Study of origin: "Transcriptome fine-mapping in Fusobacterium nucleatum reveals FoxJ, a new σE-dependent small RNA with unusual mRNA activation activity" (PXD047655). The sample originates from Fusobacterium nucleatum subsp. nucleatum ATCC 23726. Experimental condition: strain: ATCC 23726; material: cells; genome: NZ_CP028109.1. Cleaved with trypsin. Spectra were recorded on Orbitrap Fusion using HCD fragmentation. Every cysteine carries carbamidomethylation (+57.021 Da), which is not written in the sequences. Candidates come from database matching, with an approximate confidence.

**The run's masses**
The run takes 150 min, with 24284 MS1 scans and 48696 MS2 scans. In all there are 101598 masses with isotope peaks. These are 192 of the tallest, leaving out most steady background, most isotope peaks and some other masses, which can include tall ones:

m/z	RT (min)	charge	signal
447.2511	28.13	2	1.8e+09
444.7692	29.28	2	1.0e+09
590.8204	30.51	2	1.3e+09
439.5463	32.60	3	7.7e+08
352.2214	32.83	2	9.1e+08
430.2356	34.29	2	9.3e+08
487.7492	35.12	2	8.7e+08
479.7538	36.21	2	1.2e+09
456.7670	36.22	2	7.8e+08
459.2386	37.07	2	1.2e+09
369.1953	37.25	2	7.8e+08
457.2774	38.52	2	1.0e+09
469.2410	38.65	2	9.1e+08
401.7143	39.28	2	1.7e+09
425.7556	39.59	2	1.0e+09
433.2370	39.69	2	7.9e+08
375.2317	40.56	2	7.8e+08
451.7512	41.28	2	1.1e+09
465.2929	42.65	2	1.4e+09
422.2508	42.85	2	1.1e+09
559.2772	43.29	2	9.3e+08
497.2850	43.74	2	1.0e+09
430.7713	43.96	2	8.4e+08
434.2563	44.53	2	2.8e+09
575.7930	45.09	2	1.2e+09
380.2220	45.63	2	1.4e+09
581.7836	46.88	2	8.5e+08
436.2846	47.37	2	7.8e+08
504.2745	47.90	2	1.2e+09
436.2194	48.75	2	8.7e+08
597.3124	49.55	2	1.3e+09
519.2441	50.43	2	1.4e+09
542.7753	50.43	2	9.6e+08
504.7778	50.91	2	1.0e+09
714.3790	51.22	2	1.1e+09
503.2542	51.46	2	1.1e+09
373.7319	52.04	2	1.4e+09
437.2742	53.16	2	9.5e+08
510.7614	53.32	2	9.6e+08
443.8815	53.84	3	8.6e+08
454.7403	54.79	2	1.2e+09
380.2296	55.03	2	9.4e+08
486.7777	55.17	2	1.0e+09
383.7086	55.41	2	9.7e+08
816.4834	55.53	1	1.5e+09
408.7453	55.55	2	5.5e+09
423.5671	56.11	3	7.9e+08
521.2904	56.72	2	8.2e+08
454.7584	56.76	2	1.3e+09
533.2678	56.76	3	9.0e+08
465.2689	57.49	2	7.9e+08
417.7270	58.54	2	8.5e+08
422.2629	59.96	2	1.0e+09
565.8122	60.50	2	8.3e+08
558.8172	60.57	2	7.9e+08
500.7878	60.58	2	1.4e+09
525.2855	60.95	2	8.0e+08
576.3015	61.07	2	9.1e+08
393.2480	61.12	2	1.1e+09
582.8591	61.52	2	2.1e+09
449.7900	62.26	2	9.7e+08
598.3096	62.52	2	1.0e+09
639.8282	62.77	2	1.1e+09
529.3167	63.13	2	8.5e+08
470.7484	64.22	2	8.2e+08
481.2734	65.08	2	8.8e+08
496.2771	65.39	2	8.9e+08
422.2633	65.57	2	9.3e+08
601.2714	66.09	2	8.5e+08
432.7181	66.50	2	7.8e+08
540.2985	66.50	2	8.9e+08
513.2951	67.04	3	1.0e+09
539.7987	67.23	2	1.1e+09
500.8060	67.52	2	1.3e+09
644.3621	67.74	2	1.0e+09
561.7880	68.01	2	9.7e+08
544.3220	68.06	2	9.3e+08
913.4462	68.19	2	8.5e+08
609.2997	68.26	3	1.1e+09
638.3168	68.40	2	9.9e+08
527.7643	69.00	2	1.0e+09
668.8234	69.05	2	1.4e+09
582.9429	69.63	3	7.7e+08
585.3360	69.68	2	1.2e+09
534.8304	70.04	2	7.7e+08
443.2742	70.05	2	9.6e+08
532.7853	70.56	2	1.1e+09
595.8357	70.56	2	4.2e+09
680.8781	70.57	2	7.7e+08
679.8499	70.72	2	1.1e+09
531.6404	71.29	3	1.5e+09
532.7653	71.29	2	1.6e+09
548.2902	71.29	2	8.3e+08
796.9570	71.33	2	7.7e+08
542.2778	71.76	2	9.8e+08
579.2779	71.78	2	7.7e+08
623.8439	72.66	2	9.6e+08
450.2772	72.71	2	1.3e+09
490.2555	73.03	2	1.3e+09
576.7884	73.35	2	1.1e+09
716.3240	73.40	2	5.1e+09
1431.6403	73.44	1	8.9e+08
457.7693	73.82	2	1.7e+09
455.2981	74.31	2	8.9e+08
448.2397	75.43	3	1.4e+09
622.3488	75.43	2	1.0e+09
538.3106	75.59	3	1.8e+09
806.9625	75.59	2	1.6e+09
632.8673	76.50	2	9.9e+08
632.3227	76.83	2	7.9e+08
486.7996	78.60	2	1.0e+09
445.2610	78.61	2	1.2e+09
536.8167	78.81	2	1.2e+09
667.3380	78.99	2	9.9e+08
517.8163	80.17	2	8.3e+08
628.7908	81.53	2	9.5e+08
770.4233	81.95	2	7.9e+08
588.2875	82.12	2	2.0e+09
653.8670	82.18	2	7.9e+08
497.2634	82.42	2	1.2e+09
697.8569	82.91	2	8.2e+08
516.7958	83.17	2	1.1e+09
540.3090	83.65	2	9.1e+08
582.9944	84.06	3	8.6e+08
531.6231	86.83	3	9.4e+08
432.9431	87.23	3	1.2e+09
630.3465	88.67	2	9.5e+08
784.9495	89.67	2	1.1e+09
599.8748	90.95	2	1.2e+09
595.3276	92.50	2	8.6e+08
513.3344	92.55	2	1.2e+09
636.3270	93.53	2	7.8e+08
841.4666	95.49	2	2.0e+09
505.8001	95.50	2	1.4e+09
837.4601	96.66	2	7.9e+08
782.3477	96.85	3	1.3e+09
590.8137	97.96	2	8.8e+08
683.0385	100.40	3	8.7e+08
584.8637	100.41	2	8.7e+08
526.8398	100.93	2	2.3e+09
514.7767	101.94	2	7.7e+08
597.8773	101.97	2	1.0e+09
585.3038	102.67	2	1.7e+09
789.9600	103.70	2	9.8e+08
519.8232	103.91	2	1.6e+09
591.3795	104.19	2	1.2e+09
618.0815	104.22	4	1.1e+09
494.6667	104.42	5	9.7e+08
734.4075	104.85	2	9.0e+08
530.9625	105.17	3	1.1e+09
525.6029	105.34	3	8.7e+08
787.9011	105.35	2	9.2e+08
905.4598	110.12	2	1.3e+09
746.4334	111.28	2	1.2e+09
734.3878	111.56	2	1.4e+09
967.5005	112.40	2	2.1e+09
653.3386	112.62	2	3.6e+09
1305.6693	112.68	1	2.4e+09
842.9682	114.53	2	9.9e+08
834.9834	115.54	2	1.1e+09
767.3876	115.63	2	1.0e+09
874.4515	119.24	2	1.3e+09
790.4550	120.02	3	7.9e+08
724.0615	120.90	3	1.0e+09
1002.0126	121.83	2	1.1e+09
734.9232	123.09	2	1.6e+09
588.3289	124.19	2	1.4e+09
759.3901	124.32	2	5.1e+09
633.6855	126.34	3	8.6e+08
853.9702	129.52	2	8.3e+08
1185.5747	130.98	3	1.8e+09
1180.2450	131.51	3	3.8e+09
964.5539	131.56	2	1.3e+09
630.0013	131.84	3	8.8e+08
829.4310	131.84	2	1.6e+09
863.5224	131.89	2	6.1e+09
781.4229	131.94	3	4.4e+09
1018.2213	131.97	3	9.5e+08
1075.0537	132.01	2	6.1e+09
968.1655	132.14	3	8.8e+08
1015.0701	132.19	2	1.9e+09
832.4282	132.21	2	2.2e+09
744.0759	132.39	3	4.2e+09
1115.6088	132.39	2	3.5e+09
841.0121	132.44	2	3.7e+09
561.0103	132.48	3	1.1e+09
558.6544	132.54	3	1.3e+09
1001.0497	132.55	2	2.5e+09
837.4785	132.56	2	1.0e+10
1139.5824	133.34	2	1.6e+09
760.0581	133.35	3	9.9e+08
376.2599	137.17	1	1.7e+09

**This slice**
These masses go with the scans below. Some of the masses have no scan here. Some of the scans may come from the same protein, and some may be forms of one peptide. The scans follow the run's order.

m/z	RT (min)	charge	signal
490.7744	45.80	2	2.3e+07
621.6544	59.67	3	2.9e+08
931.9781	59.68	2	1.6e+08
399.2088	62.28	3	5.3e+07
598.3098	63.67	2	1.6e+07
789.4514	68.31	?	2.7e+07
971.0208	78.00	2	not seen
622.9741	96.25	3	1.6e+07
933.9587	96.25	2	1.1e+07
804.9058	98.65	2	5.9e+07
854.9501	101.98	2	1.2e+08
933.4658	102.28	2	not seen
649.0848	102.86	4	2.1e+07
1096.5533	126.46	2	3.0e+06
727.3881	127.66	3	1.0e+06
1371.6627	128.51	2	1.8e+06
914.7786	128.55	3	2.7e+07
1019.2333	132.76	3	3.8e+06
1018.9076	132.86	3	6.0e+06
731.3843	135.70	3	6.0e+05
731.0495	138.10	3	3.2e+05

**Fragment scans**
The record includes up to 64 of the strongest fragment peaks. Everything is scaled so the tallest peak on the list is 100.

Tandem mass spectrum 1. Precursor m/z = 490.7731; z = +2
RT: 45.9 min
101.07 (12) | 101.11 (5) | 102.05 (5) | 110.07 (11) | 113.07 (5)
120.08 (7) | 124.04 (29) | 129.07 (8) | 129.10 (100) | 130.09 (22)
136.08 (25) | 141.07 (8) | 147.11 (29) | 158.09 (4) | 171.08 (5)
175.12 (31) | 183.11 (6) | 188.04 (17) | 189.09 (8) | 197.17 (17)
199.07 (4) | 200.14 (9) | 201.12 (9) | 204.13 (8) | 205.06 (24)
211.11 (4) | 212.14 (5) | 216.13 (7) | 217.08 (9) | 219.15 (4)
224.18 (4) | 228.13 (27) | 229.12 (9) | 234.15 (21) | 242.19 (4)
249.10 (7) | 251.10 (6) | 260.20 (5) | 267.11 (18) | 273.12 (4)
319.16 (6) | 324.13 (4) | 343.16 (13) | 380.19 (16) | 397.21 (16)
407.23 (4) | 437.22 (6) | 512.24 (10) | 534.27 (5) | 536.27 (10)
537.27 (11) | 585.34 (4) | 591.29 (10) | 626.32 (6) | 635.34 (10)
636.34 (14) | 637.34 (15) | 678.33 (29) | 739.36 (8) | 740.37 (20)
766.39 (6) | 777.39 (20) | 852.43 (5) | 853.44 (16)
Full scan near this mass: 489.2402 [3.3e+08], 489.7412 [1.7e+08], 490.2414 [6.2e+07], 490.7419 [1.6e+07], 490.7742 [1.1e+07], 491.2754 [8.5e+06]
Proposed peptide: KINLDYSK
Conf.: confident, 99%
Lower-ranked matches: none found
Fragment ions: [(147.11, "y1"), (234.15, "y2"), (397.21, "y3"), (512.24, "y4"), (739.36, "y6"), (242.19, "b2"), (129.10, "y1-H2O"), (130.09, "y1-NH3"), (216.13, "y2-H2O"), (224.18, "b2-H2O"), (101.11, "a1"), (136.08, "imm(Y)")]
Further peaks fit a co-eluting peptide: GM(ox)VSGMIDR (2+), giving y1 175.12, b2 205.06, y4 534.27, y5 591.29, y6 678.33, y7 777.39

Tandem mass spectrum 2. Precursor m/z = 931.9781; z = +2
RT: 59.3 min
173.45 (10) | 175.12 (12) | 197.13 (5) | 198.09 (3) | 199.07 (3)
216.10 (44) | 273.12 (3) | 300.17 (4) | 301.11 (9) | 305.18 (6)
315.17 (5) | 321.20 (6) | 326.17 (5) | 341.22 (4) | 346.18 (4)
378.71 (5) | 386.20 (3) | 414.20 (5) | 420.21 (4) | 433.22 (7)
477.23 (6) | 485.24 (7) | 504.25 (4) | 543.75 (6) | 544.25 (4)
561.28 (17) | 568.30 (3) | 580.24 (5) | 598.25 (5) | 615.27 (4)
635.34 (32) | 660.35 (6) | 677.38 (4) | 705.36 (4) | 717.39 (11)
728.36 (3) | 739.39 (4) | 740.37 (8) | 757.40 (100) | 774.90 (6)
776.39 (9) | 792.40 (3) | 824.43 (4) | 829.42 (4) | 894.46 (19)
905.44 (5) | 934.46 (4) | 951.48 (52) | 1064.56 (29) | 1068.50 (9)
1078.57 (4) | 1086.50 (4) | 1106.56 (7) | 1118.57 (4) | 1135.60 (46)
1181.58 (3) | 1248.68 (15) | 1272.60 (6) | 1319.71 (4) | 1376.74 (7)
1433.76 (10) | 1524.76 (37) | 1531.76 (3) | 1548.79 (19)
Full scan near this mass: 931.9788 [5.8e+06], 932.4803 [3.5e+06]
Proposed peptide: TNVN(deam)GGAIALGHPVGASGNR
Conf.: confident, 99%
Lower-ranked matches: none found
Fragment ions: [(175.12, "y1"), (346.18, "y3"), (433.22, "y4"), (504.25, "y5"), (561.28, "y6"), (660.35, "y7"), (757.40, "y8"), (894.46, "y9"), (951.48, "y10"), (1064.56, "y11"), (1135.60, "y12"), (568.30, "y12++"), (1248.68, "y13"), (1319.71, "y14"), (1376.74, "y15"), (1433.76, "y16"), (717.39, "y16++"), (1548.79, "y17"), (774.90, "y17++"), (824.43, "y18++"), (216.10, "b2"), (315.17, "b3"), (615.27, "b7"), (728.36, "b8"), (1106.56, "b12"), (544.25, "y6-NH3"), (739.39, "y8-H2O"), (740.37, "y8-NH3"), (934.46, "y10-NH3"), (1118.57, "y12-NH3"), (1531.76, "y17-NH3"), (198.09, "b2-H2O"), (199.07, "b2-NH3"), (598.25, "b7-NH3"), (1078.57, "a12"), (197.13, "int(PV)"), (273.12, "int(GASG)"), (301.11, "int(N(deam)GGA)")]

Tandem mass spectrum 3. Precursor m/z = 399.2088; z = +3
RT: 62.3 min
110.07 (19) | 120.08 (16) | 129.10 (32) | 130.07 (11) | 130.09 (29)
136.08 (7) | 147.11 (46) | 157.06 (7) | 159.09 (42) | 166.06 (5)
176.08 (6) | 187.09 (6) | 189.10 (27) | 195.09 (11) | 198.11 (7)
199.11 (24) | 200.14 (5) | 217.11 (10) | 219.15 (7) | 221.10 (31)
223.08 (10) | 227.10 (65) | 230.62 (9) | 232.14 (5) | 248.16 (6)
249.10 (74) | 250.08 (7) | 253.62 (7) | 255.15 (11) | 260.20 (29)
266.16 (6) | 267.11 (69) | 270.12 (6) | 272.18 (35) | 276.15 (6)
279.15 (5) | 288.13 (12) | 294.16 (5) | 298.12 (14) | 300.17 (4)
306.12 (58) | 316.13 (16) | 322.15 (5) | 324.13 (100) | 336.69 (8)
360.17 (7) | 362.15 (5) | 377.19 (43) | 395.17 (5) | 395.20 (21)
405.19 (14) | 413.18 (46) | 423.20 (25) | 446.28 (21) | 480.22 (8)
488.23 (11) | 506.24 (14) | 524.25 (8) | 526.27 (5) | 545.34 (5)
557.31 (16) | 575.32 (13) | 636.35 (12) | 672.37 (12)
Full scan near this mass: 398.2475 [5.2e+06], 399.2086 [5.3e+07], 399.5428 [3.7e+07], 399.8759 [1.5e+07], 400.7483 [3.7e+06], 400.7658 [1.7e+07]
Proposed peptide: EHGVTPEWIK
Conf.: confident, 99%
Lower-ranked matches: none found
Fragment ions: [(147.11, "y1"), (260.20, "y2"), (446.28, "y3"), (575.32, "y4"), (672.37, "y5"), (336.69, "y5++"), (267.11, "b2"), (324.13, "b3"), (423.20, "b4"), (524.25, "b5"), (129.10, "y1-H2O"), (130.09, "y1-NH3"), (557.31, "y4-H2O"), (249.10, "b2-H2O"), (306.12, "b3-H2O"), (405.19, "b4-H2O"), (506.24, "b5-H2O"), (253.62, "b5-H2O++"), (395.20, "a4"), (195.09, "int(HG)"), (199.11, "int(TP)"), (227.10, "int(PE)"), (272.18, "int(WI-CO)"), (288.13, "int(EW-CO)"), (294.16, "int(HGV)"), (298.12, "int(EW-H2O)"), (300.17, "int(WI)"), (316.13, "int(EW)"), (395.17, "int(PEW-H2O)"), (413.18, "int(PEW)"), (526.27, "int(PEWI)"), (110.07, "imm(H)"), (159.09, "imm(W)")]

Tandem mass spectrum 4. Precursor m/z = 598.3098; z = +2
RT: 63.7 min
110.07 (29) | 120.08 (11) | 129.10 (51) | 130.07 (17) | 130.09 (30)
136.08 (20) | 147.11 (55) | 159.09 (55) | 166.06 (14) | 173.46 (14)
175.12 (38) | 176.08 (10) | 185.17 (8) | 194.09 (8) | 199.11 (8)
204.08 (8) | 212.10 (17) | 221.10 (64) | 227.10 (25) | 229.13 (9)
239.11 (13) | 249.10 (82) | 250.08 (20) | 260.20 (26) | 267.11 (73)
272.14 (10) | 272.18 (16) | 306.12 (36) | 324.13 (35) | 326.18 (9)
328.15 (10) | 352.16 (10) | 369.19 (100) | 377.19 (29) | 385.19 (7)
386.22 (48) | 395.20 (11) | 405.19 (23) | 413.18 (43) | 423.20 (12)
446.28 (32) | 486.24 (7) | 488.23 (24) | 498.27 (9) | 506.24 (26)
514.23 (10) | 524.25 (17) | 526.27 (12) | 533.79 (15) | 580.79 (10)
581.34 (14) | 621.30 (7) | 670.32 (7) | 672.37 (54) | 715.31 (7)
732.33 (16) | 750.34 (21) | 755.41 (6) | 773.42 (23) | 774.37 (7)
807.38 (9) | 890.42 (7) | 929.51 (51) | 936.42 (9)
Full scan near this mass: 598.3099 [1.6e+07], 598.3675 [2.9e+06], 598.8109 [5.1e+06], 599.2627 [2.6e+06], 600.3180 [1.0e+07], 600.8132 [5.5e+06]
The same neutral mass as scan 3, in a different charge state. Recurring here: scan 3's b2, b3, b4, b5, y1, y2, y3 and y5.
Proposed peptide: EHGVTPEWIK
Conf.: confident, 99%
Lower-ranked matches: none found
Fragment ions: [(147.11, "y1"), (260.20, "y2"), (446.28, "y3"), (672.37, "y5"), (773.42, "y6"), (929.51, "y8"), (533.79, "y9++"), (267.11, "b2"), (324.13, "b3"), (423.20, "b4"), (524.25, "b5"), (621.30, "b6"), (750.34, "b7"), (936.42, "b8"), (129.10, "y1-H2O"), (130.09, "y1-NH3"), (755.41, "y6-H2O"), (249.10, "b2-H2O"), (306.12, "b3-H2O"), (405.19, "b4-H2O"), (506.24, "b5-H2O"), (732.33, "b7-H2O"), (239.11, "a2"), (395.20, "a4"), (199.11, "int(TP)"), (227.10, "int(PE)"), (328.15, "int(TPE)"), (413.18, "int(PEW)"), (514.23, "int(TPEW)"), (526.27, "int(PEWI)"), (110.07, "imm(H)"), (159.09, "imm(W)")]

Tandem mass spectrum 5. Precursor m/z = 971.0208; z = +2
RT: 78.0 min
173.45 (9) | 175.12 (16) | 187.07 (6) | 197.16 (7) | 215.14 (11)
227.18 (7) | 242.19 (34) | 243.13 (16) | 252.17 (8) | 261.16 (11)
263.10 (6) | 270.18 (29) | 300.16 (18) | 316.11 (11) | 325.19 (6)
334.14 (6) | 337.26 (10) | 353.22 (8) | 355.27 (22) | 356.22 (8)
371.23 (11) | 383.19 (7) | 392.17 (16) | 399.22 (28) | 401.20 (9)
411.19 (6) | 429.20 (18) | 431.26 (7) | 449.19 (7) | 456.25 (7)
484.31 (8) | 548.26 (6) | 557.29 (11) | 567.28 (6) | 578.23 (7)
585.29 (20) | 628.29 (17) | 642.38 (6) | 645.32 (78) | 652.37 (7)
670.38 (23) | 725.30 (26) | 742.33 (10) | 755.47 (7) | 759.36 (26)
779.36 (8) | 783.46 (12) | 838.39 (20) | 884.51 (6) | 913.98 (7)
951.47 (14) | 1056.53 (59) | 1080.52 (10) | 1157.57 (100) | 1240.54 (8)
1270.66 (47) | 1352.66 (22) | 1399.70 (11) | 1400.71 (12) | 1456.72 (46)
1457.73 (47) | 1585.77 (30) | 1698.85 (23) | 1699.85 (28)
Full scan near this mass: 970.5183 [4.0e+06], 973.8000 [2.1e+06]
Proposed peptide: unassigned
Part of the spectrum fits: IKLEGEITSPINPGVGCR (2+), giving y1 175.12, b2 242.19, b3 355.27, y3 392.17, b4 484.31, y5 548.26, y6 645.32, b6 670.38, y7 759.36, b7 783.46, b8 884.51, y10 1056.53, y11 1157.57, y12 1270.66, y13 1399.70, y14 1456.72, y15 1585.77, y16 1698.85

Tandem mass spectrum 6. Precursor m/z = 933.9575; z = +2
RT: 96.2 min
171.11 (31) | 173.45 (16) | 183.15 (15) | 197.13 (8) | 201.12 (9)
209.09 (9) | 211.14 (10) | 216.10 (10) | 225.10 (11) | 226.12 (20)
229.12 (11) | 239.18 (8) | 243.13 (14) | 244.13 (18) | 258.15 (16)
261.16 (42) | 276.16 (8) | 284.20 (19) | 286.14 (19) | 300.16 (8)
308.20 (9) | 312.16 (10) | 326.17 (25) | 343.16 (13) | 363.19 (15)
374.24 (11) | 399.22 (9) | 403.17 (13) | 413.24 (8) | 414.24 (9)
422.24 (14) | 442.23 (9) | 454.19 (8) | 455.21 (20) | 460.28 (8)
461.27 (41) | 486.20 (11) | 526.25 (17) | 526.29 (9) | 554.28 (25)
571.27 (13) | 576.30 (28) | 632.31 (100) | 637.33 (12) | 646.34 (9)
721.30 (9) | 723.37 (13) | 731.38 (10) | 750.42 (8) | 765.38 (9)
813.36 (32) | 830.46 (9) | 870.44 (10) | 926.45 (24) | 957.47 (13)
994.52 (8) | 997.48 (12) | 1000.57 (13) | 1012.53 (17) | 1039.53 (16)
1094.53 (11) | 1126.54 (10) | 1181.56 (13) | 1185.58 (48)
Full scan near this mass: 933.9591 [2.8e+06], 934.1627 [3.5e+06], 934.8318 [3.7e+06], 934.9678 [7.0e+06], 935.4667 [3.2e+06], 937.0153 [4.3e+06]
Proposed peptide: AVIECLSHSFFN(deam)SLNK
Conf.: confident, 99%
Lower-ranked matches: none found
Fragment ions: [(261.16, "y2"), (374.24, "y3"), (461.27, "y4"), (576.30, "y5"), (723.37, "y6"), (870.44, "y7"), (957.47, "y8"), (1094.53, "y9"), (1181.56, "y10"), (171.11, "b2"), (284.20, "b3"), (413.24, "b4"), (997.48, "b9"), (244.13, "y2-NH3"), (1126.54, "b10-H2O"), (403.17, "int(IEC)")]

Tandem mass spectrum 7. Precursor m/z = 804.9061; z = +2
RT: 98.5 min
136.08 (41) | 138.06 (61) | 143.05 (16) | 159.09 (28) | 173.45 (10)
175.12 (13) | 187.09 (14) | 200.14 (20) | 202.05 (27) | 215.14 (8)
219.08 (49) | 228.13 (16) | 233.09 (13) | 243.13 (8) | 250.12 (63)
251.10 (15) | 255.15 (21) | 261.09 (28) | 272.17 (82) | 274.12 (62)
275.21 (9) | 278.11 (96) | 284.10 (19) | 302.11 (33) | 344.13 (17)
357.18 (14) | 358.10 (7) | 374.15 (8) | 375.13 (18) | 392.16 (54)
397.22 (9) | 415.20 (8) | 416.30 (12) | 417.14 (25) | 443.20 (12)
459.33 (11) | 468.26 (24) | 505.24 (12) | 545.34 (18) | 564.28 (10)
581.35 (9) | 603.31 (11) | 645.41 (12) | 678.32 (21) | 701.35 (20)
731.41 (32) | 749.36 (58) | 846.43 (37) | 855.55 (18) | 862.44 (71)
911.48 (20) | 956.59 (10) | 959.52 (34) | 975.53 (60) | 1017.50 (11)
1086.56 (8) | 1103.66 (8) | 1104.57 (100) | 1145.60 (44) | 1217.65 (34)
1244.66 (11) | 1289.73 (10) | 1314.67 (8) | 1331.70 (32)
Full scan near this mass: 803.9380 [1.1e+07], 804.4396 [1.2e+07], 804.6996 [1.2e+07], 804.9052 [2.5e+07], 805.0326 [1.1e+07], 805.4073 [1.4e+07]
Proposed peptide: NYNIEILANYEPR
Conf.: confident, 99%
Lower-ranked matches: none found
Fragment ions: [(175.12, "y1"), (272.17, "y2"), (564.28, "y4"), (678.32, "y5"), (749.36, "y6"), (862.44, "y7"), (975.53, "y8"), (1104.57, "y9"), (1217.65, "y10"), (1331.70, "y11"), (278.11, "b2"), (392.16, "b3"), (505.24, "b4"), (255.15, "y2-NH3"), (1086.56, "y9-H2O"), (1314.67, "y11-NH3"), (261.09, "b2-NH3"), (374.15, "b3-H2O"), (375.13, "b3-NH3"), (250.12, "a2"), (200.14, "int(NI-CO)"), (215.14, "int(IE-CO)"), (228.13, "int(NI)"), (243.13, "int(IE)"), (357.18, "int(NIE)"), (136.08, "imm(Y)")]
Further peaks fit a co-eluting peptide: DWDYNSGTNNVWLDADELRK (3+), giving b2 302.11, y3 416.30, b3 417.14, y4 545.34, y6 731.41, y7 846.43, y8 959.52, y9 1145.60, y10 1244.66

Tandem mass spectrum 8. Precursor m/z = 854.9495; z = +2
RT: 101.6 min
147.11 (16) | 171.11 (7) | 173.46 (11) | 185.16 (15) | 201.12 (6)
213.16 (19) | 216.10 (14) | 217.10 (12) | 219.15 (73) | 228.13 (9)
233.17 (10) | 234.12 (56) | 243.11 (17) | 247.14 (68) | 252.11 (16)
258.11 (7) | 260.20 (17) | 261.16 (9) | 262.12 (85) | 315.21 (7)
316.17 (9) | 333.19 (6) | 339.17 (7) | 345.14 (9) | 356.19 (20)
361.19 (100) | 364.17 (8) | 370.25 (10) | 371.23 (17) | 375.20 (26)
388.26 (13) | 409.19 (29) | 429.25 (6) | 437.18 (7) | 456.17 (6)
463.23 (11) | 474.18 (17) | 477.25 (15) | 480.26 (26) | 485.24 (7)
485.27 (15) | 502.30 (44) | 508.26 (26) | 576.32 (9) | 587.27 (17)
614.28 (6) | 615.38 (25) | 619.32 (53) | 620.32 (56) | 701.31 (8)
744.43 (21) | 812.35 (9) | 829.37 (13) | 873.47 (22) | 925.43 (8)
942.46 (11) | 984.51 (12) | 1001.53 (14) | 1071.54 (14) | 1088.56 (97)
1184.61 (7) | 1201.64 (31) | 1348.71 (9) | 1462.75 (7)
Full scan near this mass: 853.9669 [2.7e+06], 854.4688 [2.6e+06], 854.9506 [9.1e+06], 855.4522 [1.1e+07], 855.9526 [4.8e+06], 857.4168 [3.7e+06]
Proposed peptide: VFNFISQEELNQIK
Conf.: confident, 99%
Lower-ranked matches: none found
Fragment ions: [(147.11, "y1"), (260.20, "y2"), (388.26, "y3"), (502.30, "y4"), (615.38, "y5"), (744.43, "y6"), (873.47, "y7"), (1001.53, "y8"), (1088.56, "y9"), (1201.64, "y10"), (1348.71, "y11"), (1462.75, "y12"), (247.14, "b2"), (361.19, "b3"), (508.26, "b4"), (370.25, "y3-H2O"), (371.23, "y3-NH3"), (485.27, "y4-NH3"), (984.51, "y8-NH3"), (1071.54, "y9-NH3"), (1184.61, "y10-NH3"), (219.15, "a2"), (333.19, "a3"), (480.26, "a4"), (201.12, "int(IS)"), (216.10, "int(SQ)"), (228.13, "int(LN)"), (233.17, "int(FI-CO)"), (234.12, "int(FN-CO)"), (243.11, "int(NQ)"), (258.11, "int(QE)"), (261.16, "int(FI)"), (262.12, "int(FN)"), (345.14, "int(SQE)"), (356.19, "int(LNQ)"), (375.20, "int(NFI)"), (409.19, "int(FNF)"), (474.18, "int(SQEE)"), (485.24, "int(ELNQ)")]

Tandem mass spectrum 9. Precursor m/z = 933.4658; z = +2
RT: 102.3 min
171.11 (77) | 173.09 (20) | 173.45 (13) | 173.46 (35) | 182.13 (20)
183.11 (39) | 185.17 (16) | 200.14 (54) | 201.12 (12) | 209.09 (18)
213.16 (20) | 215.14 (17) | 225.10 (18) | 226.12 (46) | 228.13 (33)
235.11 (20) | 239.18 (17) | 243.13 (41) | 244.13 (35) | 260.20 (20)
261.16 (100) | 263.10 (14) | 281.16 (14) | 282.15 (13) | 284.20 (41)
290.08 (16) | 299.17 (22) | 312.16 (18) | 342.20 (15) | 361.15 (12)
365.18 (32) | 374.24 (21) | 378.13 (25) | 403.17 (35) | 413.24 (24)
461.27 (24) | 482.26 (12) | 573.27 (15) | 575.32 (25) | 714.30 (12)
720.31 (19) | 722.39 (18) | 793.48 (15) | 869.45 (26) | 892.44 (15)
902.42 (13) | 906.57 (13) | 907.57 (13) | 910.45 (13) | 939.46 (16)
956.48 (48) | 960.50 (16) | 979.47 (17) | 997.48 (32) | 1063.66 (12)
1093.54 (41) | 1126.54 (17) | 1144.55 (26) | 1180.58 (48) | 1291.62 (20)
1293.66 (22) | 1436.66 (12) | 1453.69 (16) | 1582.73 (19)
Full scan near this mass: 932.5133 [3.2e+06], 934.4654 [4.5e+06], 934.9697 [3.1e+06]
Against scan 6, this peptide measures about 0.98 Da lighter. The peaks in common include scan 6's b2, b3, b4, b9, y2, y3 and y4. Shifted by that mass: that scan's y5 to 575.32, y6 to 722.39, y7 to 869.45, y8 to 956.48, y9 to 1093.54.
Proposed peptide: AVIECLSHSFFNSLNK
Conf.: confident, 99%
Lower-ranked matches: none found
Fragment ions: [(261.16, "y2"), (374.24, "y3"), (461.27, "y4"), (575.32, "y5"), (722.39, "y6"), (869.45, "y7"), (956.48, "y8"), (1093.54, "y9"), (1180.58, "y10"), (1293.66, "y11"), (1453.69, "y12"), (1582.73, "y13"), (171.11, "b2"), (284.20, "b3"), (413.24, "b4"), (573.27, "b5"), (910.45, "b8"), (997.48, "b9"), (1144.55, "b10"), (1291.62, "b11"), (244.13, "y2-NH3"), (939.46, "y8-NH3"), (1436.66, "y12-NH3"), (892.44, "b8-H2O"), (979.47, "b9-H2O"), (1126.54, "b10-H2O"), (183.11, "int(LS-H2O)"), (185.17, "int(VI-CO)"), (200.14, "int(LN-CO)"), (201.12, "int(LS)"), (213.16, "int(VI)"), (215.14, "int(IE-CO)"), (225.10, "int(SH)"), (228.13, "int(LN)"), (235.11, "int(SF)"), (243.13, "int(IE)"), (290.08, "int(EC)"), (342.20, "int(VIE)"), (361.15, "int(CLS)"), (403.17, "int(IEC)")]

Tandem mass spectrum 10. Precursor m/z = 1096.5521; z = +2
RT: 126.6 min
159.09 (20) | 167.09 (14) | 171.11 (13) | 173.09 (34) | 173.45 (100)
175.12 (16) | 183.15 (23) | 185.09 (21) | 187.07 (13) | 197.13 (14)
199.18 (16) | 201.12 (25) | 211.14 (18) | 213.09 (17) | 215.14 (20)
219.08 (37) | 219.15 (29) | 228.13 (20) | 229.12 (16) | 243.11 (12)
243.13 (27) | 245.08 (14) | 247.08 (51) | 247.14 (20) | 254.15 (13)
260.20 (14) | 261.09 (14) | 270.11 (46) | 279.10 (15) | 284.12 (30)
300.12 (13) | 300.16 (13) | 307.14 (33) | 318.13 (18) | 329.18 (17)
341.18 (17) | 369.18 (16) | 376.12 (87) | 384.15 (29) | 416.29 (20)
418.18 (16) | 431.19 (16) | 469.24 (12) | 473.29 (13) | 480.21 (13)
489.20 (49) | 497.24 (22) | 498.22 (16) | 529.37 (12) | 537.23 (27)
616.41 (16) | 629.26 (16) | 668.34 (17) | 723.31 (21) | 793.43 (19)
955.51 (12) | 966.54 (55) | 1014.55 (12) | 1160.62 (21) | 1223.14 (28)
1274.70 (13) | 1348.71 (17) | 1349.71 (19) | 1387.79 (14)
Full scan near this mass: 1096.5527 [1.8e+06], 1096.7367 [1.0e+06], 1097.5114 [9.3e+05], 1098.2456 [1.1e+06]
Proposed peptide: DMELIELNEAFAAESLGVIK
Conf.: probable, 85%
Lower-ranked matches: none found
Fragment ions: [(260.20, "y2"), (416.29, "y4"), (529.37, "y5"), (616.41, "y6"), (1348.71, "y13"), (247.08, "b2"), (376.12, "b3"), (489.20, "b4"), (219.08, "a2"), (1349.71, "y13 isotope")]

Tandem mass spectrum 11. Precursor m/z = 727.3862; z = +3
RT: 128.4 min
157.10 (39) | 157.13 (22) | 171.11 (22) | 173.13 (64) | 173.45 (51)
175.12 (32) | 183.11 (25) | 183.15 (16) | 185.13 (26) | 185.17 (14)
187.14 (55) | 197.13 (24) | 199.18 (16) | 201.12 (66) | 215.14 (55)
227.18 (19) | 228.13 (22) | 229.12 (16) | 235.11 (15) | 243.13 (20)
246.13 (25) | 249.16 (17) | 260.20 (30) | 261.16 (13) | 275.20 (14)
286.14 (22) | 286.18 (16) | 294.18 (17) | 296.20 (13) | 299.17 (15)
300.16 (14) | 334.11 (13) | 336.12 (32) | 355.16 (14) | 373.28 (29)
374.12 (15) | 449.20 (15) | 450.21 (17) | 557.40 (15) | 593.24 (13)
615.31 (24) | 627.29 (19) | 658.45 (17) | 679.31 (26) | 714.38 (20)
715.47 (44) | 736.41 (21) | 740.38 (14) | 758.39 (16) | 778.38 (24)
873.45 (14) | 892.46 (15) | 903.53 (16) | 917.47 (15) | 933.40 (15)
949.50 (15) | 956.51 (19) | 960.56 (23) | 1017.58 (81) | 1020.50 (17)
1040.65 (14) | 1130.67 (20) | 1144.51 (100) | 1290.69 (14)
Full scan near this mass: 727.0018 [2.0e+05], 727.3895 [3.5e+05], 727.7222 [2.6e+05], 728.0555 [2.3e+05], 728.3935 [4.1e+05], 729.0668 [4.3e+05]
Proposed peptide: GVEYGLASLCIGGGMGTALILK
Conf.: confident, 99%
Lower-ranked matches: none found
Fragment ions: [(260.20, "y2"), (373.28, "y3"), (187.14, "y3++"), (557.40, "y5"), (658.45, "y6"), (715.47, "y7"), (903.53, "y9"), (960.56, "y10"), (1017.58, "y11"), (1130.67, "y12"), (1290.69, "y13"), (157.10, "b2"), (286.14, "b3"), (449.20, "b4"), (228.13, "int(IGG)"), (286.18, "int(TAL)")]

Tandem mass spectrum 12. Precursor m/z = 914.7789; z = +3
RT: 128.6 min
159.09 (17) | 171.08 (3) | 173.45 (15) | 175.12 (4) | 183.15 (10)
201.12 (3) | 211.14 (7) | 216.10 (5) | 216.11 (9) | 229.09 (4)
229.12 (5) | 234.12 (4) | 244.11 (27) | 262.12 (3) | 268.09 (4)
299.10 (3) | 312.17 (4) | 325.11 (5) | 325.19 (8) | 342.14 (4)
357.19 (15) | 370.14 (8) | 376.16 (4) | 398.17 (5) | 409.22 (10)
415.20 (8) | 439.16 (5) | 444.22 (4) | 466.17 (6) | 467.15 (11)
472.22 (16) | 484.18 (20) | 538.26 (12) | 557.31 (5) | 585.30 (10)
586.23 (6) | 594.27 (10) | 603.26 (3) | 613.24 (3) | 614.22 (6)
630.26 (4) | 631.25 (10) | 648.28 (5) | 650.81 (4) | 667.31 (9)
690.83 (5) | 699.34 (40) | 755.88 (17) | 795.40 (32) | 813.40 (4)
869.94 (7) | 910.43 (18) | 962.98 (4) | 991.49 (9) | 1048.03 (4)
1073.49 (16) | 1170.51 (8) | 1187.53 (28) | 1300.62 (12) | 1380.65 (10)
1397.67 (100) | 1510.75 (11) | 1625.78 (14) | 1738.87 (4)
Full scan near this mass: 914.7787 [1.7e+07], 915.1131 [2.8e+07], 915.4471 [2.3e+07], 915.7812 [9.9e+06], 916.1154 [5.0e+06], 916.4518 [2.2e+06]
Proposed peptide: SGAGNNFLGWLDLPINYDKEEFSR
Conf.: confident, 99%
Lower-ranked matches: none found
Fragment ions: [(175.12, "y1"), (409.22, "y3"), (538.26, "y4"), (667.31, "y5"), (795.40, "y6"), (910.43, "y7"), (1073.49, "y8"), (1187.53, "y9"), (594.27, "y9++"), (1300.62, "y10"), (650.81, "y10++"), (1397.67, "y11"), (699.34, "y11++"), (1510.75, "y12"), (755.88, "y12++"), (1625.78, "y13"), (813.40, "y13++"), (1738.87, "y14"), (869.94, "y14++"), (962.98, "y15++"), (991.49, "y16++"), (1048.03, "y17++"), (216.10, "b3"), (648.28, "b7"), (1170.51, "y9-NH3"), (1380.65, "y11-NH3"), (690.83, "y11-NH3++"), (370.14, "b5-NH3"), (484.18, "b6-NH3"), (630.26, "b7-H2O"), (631.25, "b7-NH3"), (183.15, "int(LP-CO)"), (201.12, "int(LD-CO)"), (211.14, "int(LP)"), (216.11, "int(GW-CO)"), (229.09, "int(NN)"), (229.12, "int(LD)"), (234.12, "int(NF-CO)"), (244.11, "int(GW)"), (262.12, "int(NF)"), (325.19, "int(PIN)"), (357.19, "int(LGW)"), (376.16, "int(NNF)"), (415.20, "int(WLD)"), (472.22, "int(GWLD)"), (159.09, "imm(W)")]

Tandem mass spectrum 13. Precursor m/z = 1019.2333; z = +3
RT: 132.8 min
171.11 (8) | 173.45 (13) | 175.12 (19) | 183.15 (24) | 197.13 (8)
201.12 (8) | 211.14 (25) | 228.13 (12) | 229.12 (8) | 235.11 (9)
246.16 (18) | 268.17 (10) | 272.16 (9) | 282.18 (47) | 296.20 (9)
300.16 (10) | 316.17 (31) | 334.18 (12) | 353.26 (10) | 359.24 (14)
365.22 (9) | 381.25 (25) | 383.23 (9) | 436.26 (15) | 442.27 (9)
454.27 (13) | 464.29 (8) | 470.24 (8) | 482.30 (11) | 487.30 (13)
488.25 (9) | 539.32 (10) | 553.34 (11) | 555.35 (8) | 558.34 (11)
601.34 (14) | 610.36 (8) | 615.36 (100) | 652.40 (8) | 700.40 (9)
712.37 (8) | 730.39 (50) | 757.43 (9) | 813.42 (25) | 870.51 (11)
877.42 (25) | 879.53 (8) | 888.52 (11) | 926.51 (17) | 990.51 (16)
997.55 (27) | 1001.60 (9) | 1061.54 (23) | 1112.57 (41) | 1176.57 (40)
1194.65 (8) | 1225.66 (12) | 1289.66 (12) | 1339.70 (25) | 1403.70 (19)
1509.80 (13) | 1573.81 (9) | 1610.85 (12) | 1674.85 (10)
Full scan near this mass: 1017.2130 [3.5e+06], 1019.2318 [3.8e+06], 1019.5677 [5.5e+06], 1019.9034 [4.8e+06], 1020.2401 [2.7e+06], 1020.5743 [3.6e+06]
Proposed peptide: FSVLTAVGLLPIAVTGINIDALM(ox)N(deam)GAQIAR
Conf.: confident, 99%
Lower-ranked matches: none found
Fragment ions: [(175.12, "y1"), (246.16, "y2"), (359.24, "y3"), (487.30, "y4"), (558.34, "y5"), (615.36, "y6"), (730.39, "y7"), (877.42, "y8"), (990.51, "y9"), (1061.54, "y10"), (1176.57, "y11"), (1289.66, "y12"), (1403.70, "y13"), (1573.81, "y15"), (1674.85, "y16"), (235.11, "b2"), (334.18, "b3"), (888.52, "b9"), (1001.60, "b10"), (813.42, "y8-CH4SO"), (926.51, "y9-CH4SO"), (997.55, "y10-CH4SO"), (1112.57, "y11-CH4SO"), (1225.66, "y12-CH4SO"), (1339.70, "y13-CH4SO"), (1509.80, "y15-CH4SO"), (1610.85, "y16-CH4SO"), (316.17, "b3-H2O"), (601.34, "b6-H2O"), (700.40, "b7-H2O"), (757.43, "b8-H2O"), (870.51, "b9-H2O"), (171.11, "int(AV)"), (183.15, "int(LP-CO)"), (201.12, "int(VT)"), (211.14, "int(LP)"), (228.13, "int(IN)"), (229.12, "int(ID)"), (272.16, "int(TAV)"), (282.18, "int(PIA)"), (300.16, "int(IDA)"), (381.25, "int(GLLP)"), (482.30, "int(PIAVT)"), (539.32, "int(PIAVTG)")]

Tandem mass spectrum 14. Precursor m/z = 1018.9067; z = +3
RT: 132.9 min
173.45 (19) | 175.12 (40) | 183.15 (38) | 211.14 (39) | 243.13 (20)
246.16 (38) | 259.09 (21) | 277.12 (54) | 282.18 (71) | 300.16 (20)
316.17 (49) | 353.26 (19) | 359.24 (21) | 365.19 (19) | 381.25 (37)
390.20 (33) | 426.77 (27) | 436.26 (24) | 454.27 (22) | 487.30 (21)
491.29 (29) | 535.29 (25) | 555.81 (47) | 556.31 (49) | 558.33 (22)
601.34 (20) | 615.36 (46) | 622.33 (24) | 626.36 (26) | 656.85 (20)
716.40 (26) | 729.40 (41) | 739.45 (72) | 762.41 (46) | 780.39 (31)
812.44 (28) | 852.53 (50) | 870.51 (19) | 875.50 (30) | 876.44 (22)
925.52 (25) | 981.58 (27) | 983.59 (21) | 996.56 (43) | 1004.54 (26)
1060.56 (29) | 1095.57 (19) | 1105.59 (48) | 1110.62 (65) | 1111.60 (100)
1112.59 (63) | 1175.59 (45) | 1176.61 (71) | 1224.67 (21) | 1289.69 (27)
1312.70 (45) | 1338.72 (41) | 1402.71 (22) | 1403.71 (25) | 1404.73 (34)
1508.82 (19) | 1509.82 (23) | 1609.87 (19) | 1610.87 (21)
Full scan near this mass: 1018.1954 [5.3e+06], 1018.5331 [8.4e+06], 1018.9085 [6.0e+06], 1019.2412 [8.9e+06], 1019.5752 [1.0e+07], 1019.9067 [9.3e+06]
Relative to scan 13, this peptide measures about 0.98 Da lighter. Recurring here: scan 13's y1, y2, y3, y4 and y6. Moved by the same mass: that scan's y7 to 729.40, y8 to 876.44, y10 to 1060.56, y11 to 1175.59, y13 to 1402.71.
Proposed peptide: FSVLTAVGLLPIAVTGINIDALM(ox)NGAQIAR
Conf.: probable, 90%
Lower-ranked matches: none found
Fragment ions: [(175.12, "y1"), (246.16, "y2"), (359.24, "y3"), (487.30, "y4"), (615.36, "y6"), (729.40, "y7"), (876.44, "y8"), (1060.56, "y10"), (1175.59, "y11"), (1402.71, "y13"), (812.44, "y8-CH4SO"), (925.52, "y9-CH4SO"), (996.56, "y10-CH4SO"), (1224.67, "y12-CH4SO"), (1338.72, "y13-CH4SO"), (1508.82, "y15-CH4SO"), (1609.87, "y16-CH4SO"), (316.17, "b3-H2O"), (601.34, "b6-H2O"), (870.51, "b9-H2O"), (983.59, "b10-H2O"), (282.18, "int(PIA)"), (300.16, "int(IDA)"), (381.25, "int(GLLP)"), (1403.71, "y13 isotope"), (1404.73, "y13 2nd isotope"), (1509.82, "y15-CH4SO isotope"), (1610.87, "y16-CH4SO isotope")]

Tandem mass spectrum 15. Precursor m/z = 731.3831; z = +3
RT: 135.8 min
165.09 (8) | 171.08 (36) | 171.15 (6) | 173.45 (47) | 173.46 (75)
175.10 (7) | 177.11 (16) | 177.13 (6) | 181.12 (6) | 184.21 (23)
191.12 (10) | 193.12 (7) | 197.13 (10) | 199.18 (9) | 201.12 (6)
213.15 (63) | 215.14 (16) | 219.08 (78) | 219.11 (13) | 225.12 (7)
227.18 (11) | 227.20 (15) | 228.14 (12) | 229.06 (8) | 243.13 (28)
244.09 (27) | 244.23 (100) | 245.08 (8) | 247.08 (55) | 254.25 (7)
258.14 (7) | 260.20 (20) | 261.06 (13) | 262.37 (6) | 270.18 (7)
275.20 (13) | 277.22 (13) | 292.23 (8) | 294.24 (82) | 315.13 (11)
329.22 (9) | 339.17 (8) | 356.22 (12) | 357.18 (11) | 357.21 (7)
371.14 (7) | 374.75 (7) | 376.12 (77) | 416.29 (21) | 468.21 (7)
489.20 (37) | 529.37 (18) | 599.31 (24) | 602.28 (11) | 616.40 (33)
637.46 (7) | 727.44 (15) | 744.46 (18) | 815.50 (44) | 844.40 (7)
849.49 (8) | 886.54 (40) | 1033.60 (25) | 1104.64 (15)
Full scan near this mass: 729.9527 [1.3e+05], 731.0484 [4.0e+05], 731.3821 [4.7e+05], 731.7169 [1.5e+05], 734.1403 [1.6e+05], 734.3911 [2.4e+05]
Proposed peptide: DMELIELNEAFAAQSLGVIK selected as M+1
Conf.: probable, 90%
Lower-ranked matches: none found
Fragment ions: [(260.20, "y2"), (416.29, "y4"), (529.37, "y5"), (616.40, "y6"), (744.46, "y7"), (815.50, "y8"), (886.54, "y9"), (1033.60, "y10"), (1104.64, "y11"), (247.08, "b2"), (376.12, "b3"), (489.20, "b4"), (602.28, "b5"), (727.44, "y7-NH3"), (229.06, "b2-H2O"), (219.08, "a2"), (258.14, "int(SLG)"), (270.18, "int(LGV)"), (315.13, "int(NEA)"), (339.17, "int(ELN-H2O)"), (356.22, "int(ELI)"), (357.18, "int(ELN)"), (357.21, "int(SLGV)")]

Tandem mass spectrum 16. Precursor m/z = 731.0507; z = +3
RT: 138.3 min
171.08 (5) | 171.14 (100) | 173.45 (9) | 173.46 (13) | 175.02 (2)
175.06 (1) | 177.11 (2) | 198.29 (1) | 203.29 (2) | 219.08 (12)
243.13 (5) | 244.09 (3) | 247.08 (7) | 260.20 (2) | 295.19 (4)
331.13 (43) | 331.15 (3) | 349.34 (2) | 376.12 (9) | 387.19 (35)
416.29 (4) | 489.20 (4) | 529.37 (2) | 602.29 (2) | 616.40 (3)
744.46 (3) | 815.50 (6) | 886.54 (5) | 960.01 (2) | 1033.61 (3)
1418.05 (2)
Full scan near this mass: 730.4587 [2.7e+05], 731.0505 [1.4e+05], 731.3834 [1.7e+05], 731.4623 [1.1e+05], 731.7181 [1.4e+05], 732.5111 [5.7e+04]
Proposed peptide: DMELIELNEAFAAQSLGVIK
Conf.: confident, 99%
Lower-ranked matches: none found
Fragment ions: [(260.20, "y2"), (416.29, "y4"), (529.37, "y5"), (616.40, "y6"), (744.46, "y7"), (815.50, "y8"), (886.54, "y9"), (1033.61, "y10"), (247.08, "b2"), (376.12, "b3"), (489.20, "b4"), (602.29, "b5"), (219.08, "a2")]

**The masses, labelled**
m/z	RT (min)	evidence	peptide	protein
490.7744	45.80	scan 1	KINLDYSK	pgi
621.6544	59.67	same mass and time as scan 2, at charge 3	TNVN(deam)GGAIALGHPVGASGNR	atoB
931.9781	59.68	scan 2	TNVN(deam)GGAIALGHPVGASGNR	atoB
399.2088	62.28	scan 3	EHGVTPEWIK	atoB
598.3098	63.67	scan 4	EHGVTPEWIK	atoB
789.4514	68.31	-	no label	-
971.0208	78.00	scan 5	no label	-
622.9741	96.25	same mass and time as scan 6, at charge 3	AVIECLSHSFFN(deam)SLNK	pgi
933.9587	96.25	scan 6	AVIECLSHSFFN(deam)SLNK	pgi
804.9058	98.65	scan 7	NYNIEILANYEPR	a variant or close relative of pgi
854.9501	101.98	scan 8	VFNFISQEELNQIK	a variant or close relative of pgi
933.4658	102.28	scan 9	AVIECLSHSFFNSLNK	pgi
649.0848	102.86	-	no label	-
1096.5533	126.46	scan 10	DMELIELNEAFAAESLGVIK	atoB (or a close relative)
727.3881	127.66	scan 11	GVEYGLASLCIGGGMGTALILK	atoB
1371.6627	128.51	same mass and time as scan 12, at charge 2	SGAGNNFLGWLDLPINYDKEEFSR	pgi
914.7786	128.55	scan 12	SGAGNNFLGWLDLPINYDKEEFSR	pgi
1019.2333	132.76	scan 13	FSVLTAVGLLPIAVTGINIDALM(ox)N(deam)GAQIAR	a variant or close relative of pgi
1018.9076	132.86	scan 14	FSVLTAVGLLPIAVTGINIDALM(ox)NGAQIAR	a variant or close relative of pgi
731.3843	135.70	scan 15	DMELIELNEAFAAQSLGVIK selected as M+1	atoB
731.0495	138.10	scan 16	DMELIELNEAFAAQSLGVIK	atoB

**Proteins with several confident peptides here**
- Scans 1, 6, 7, 8, 9, 12, 13 and 14: 6 peptides of Glucose-6-phosphate isomerase (pgi, Q8RHH5) or of its close relatives.
- Scans 2, 3, 4, 10, 11, 15 and 16: 5 peptides of Acetyl-CoA C-acetyltransferase (atoB, D5RE94). These scans cover residues 310-329, 334-343, 346-365 and 378-399 of its 402 residues. 1 of the peptides could also come from a close relative.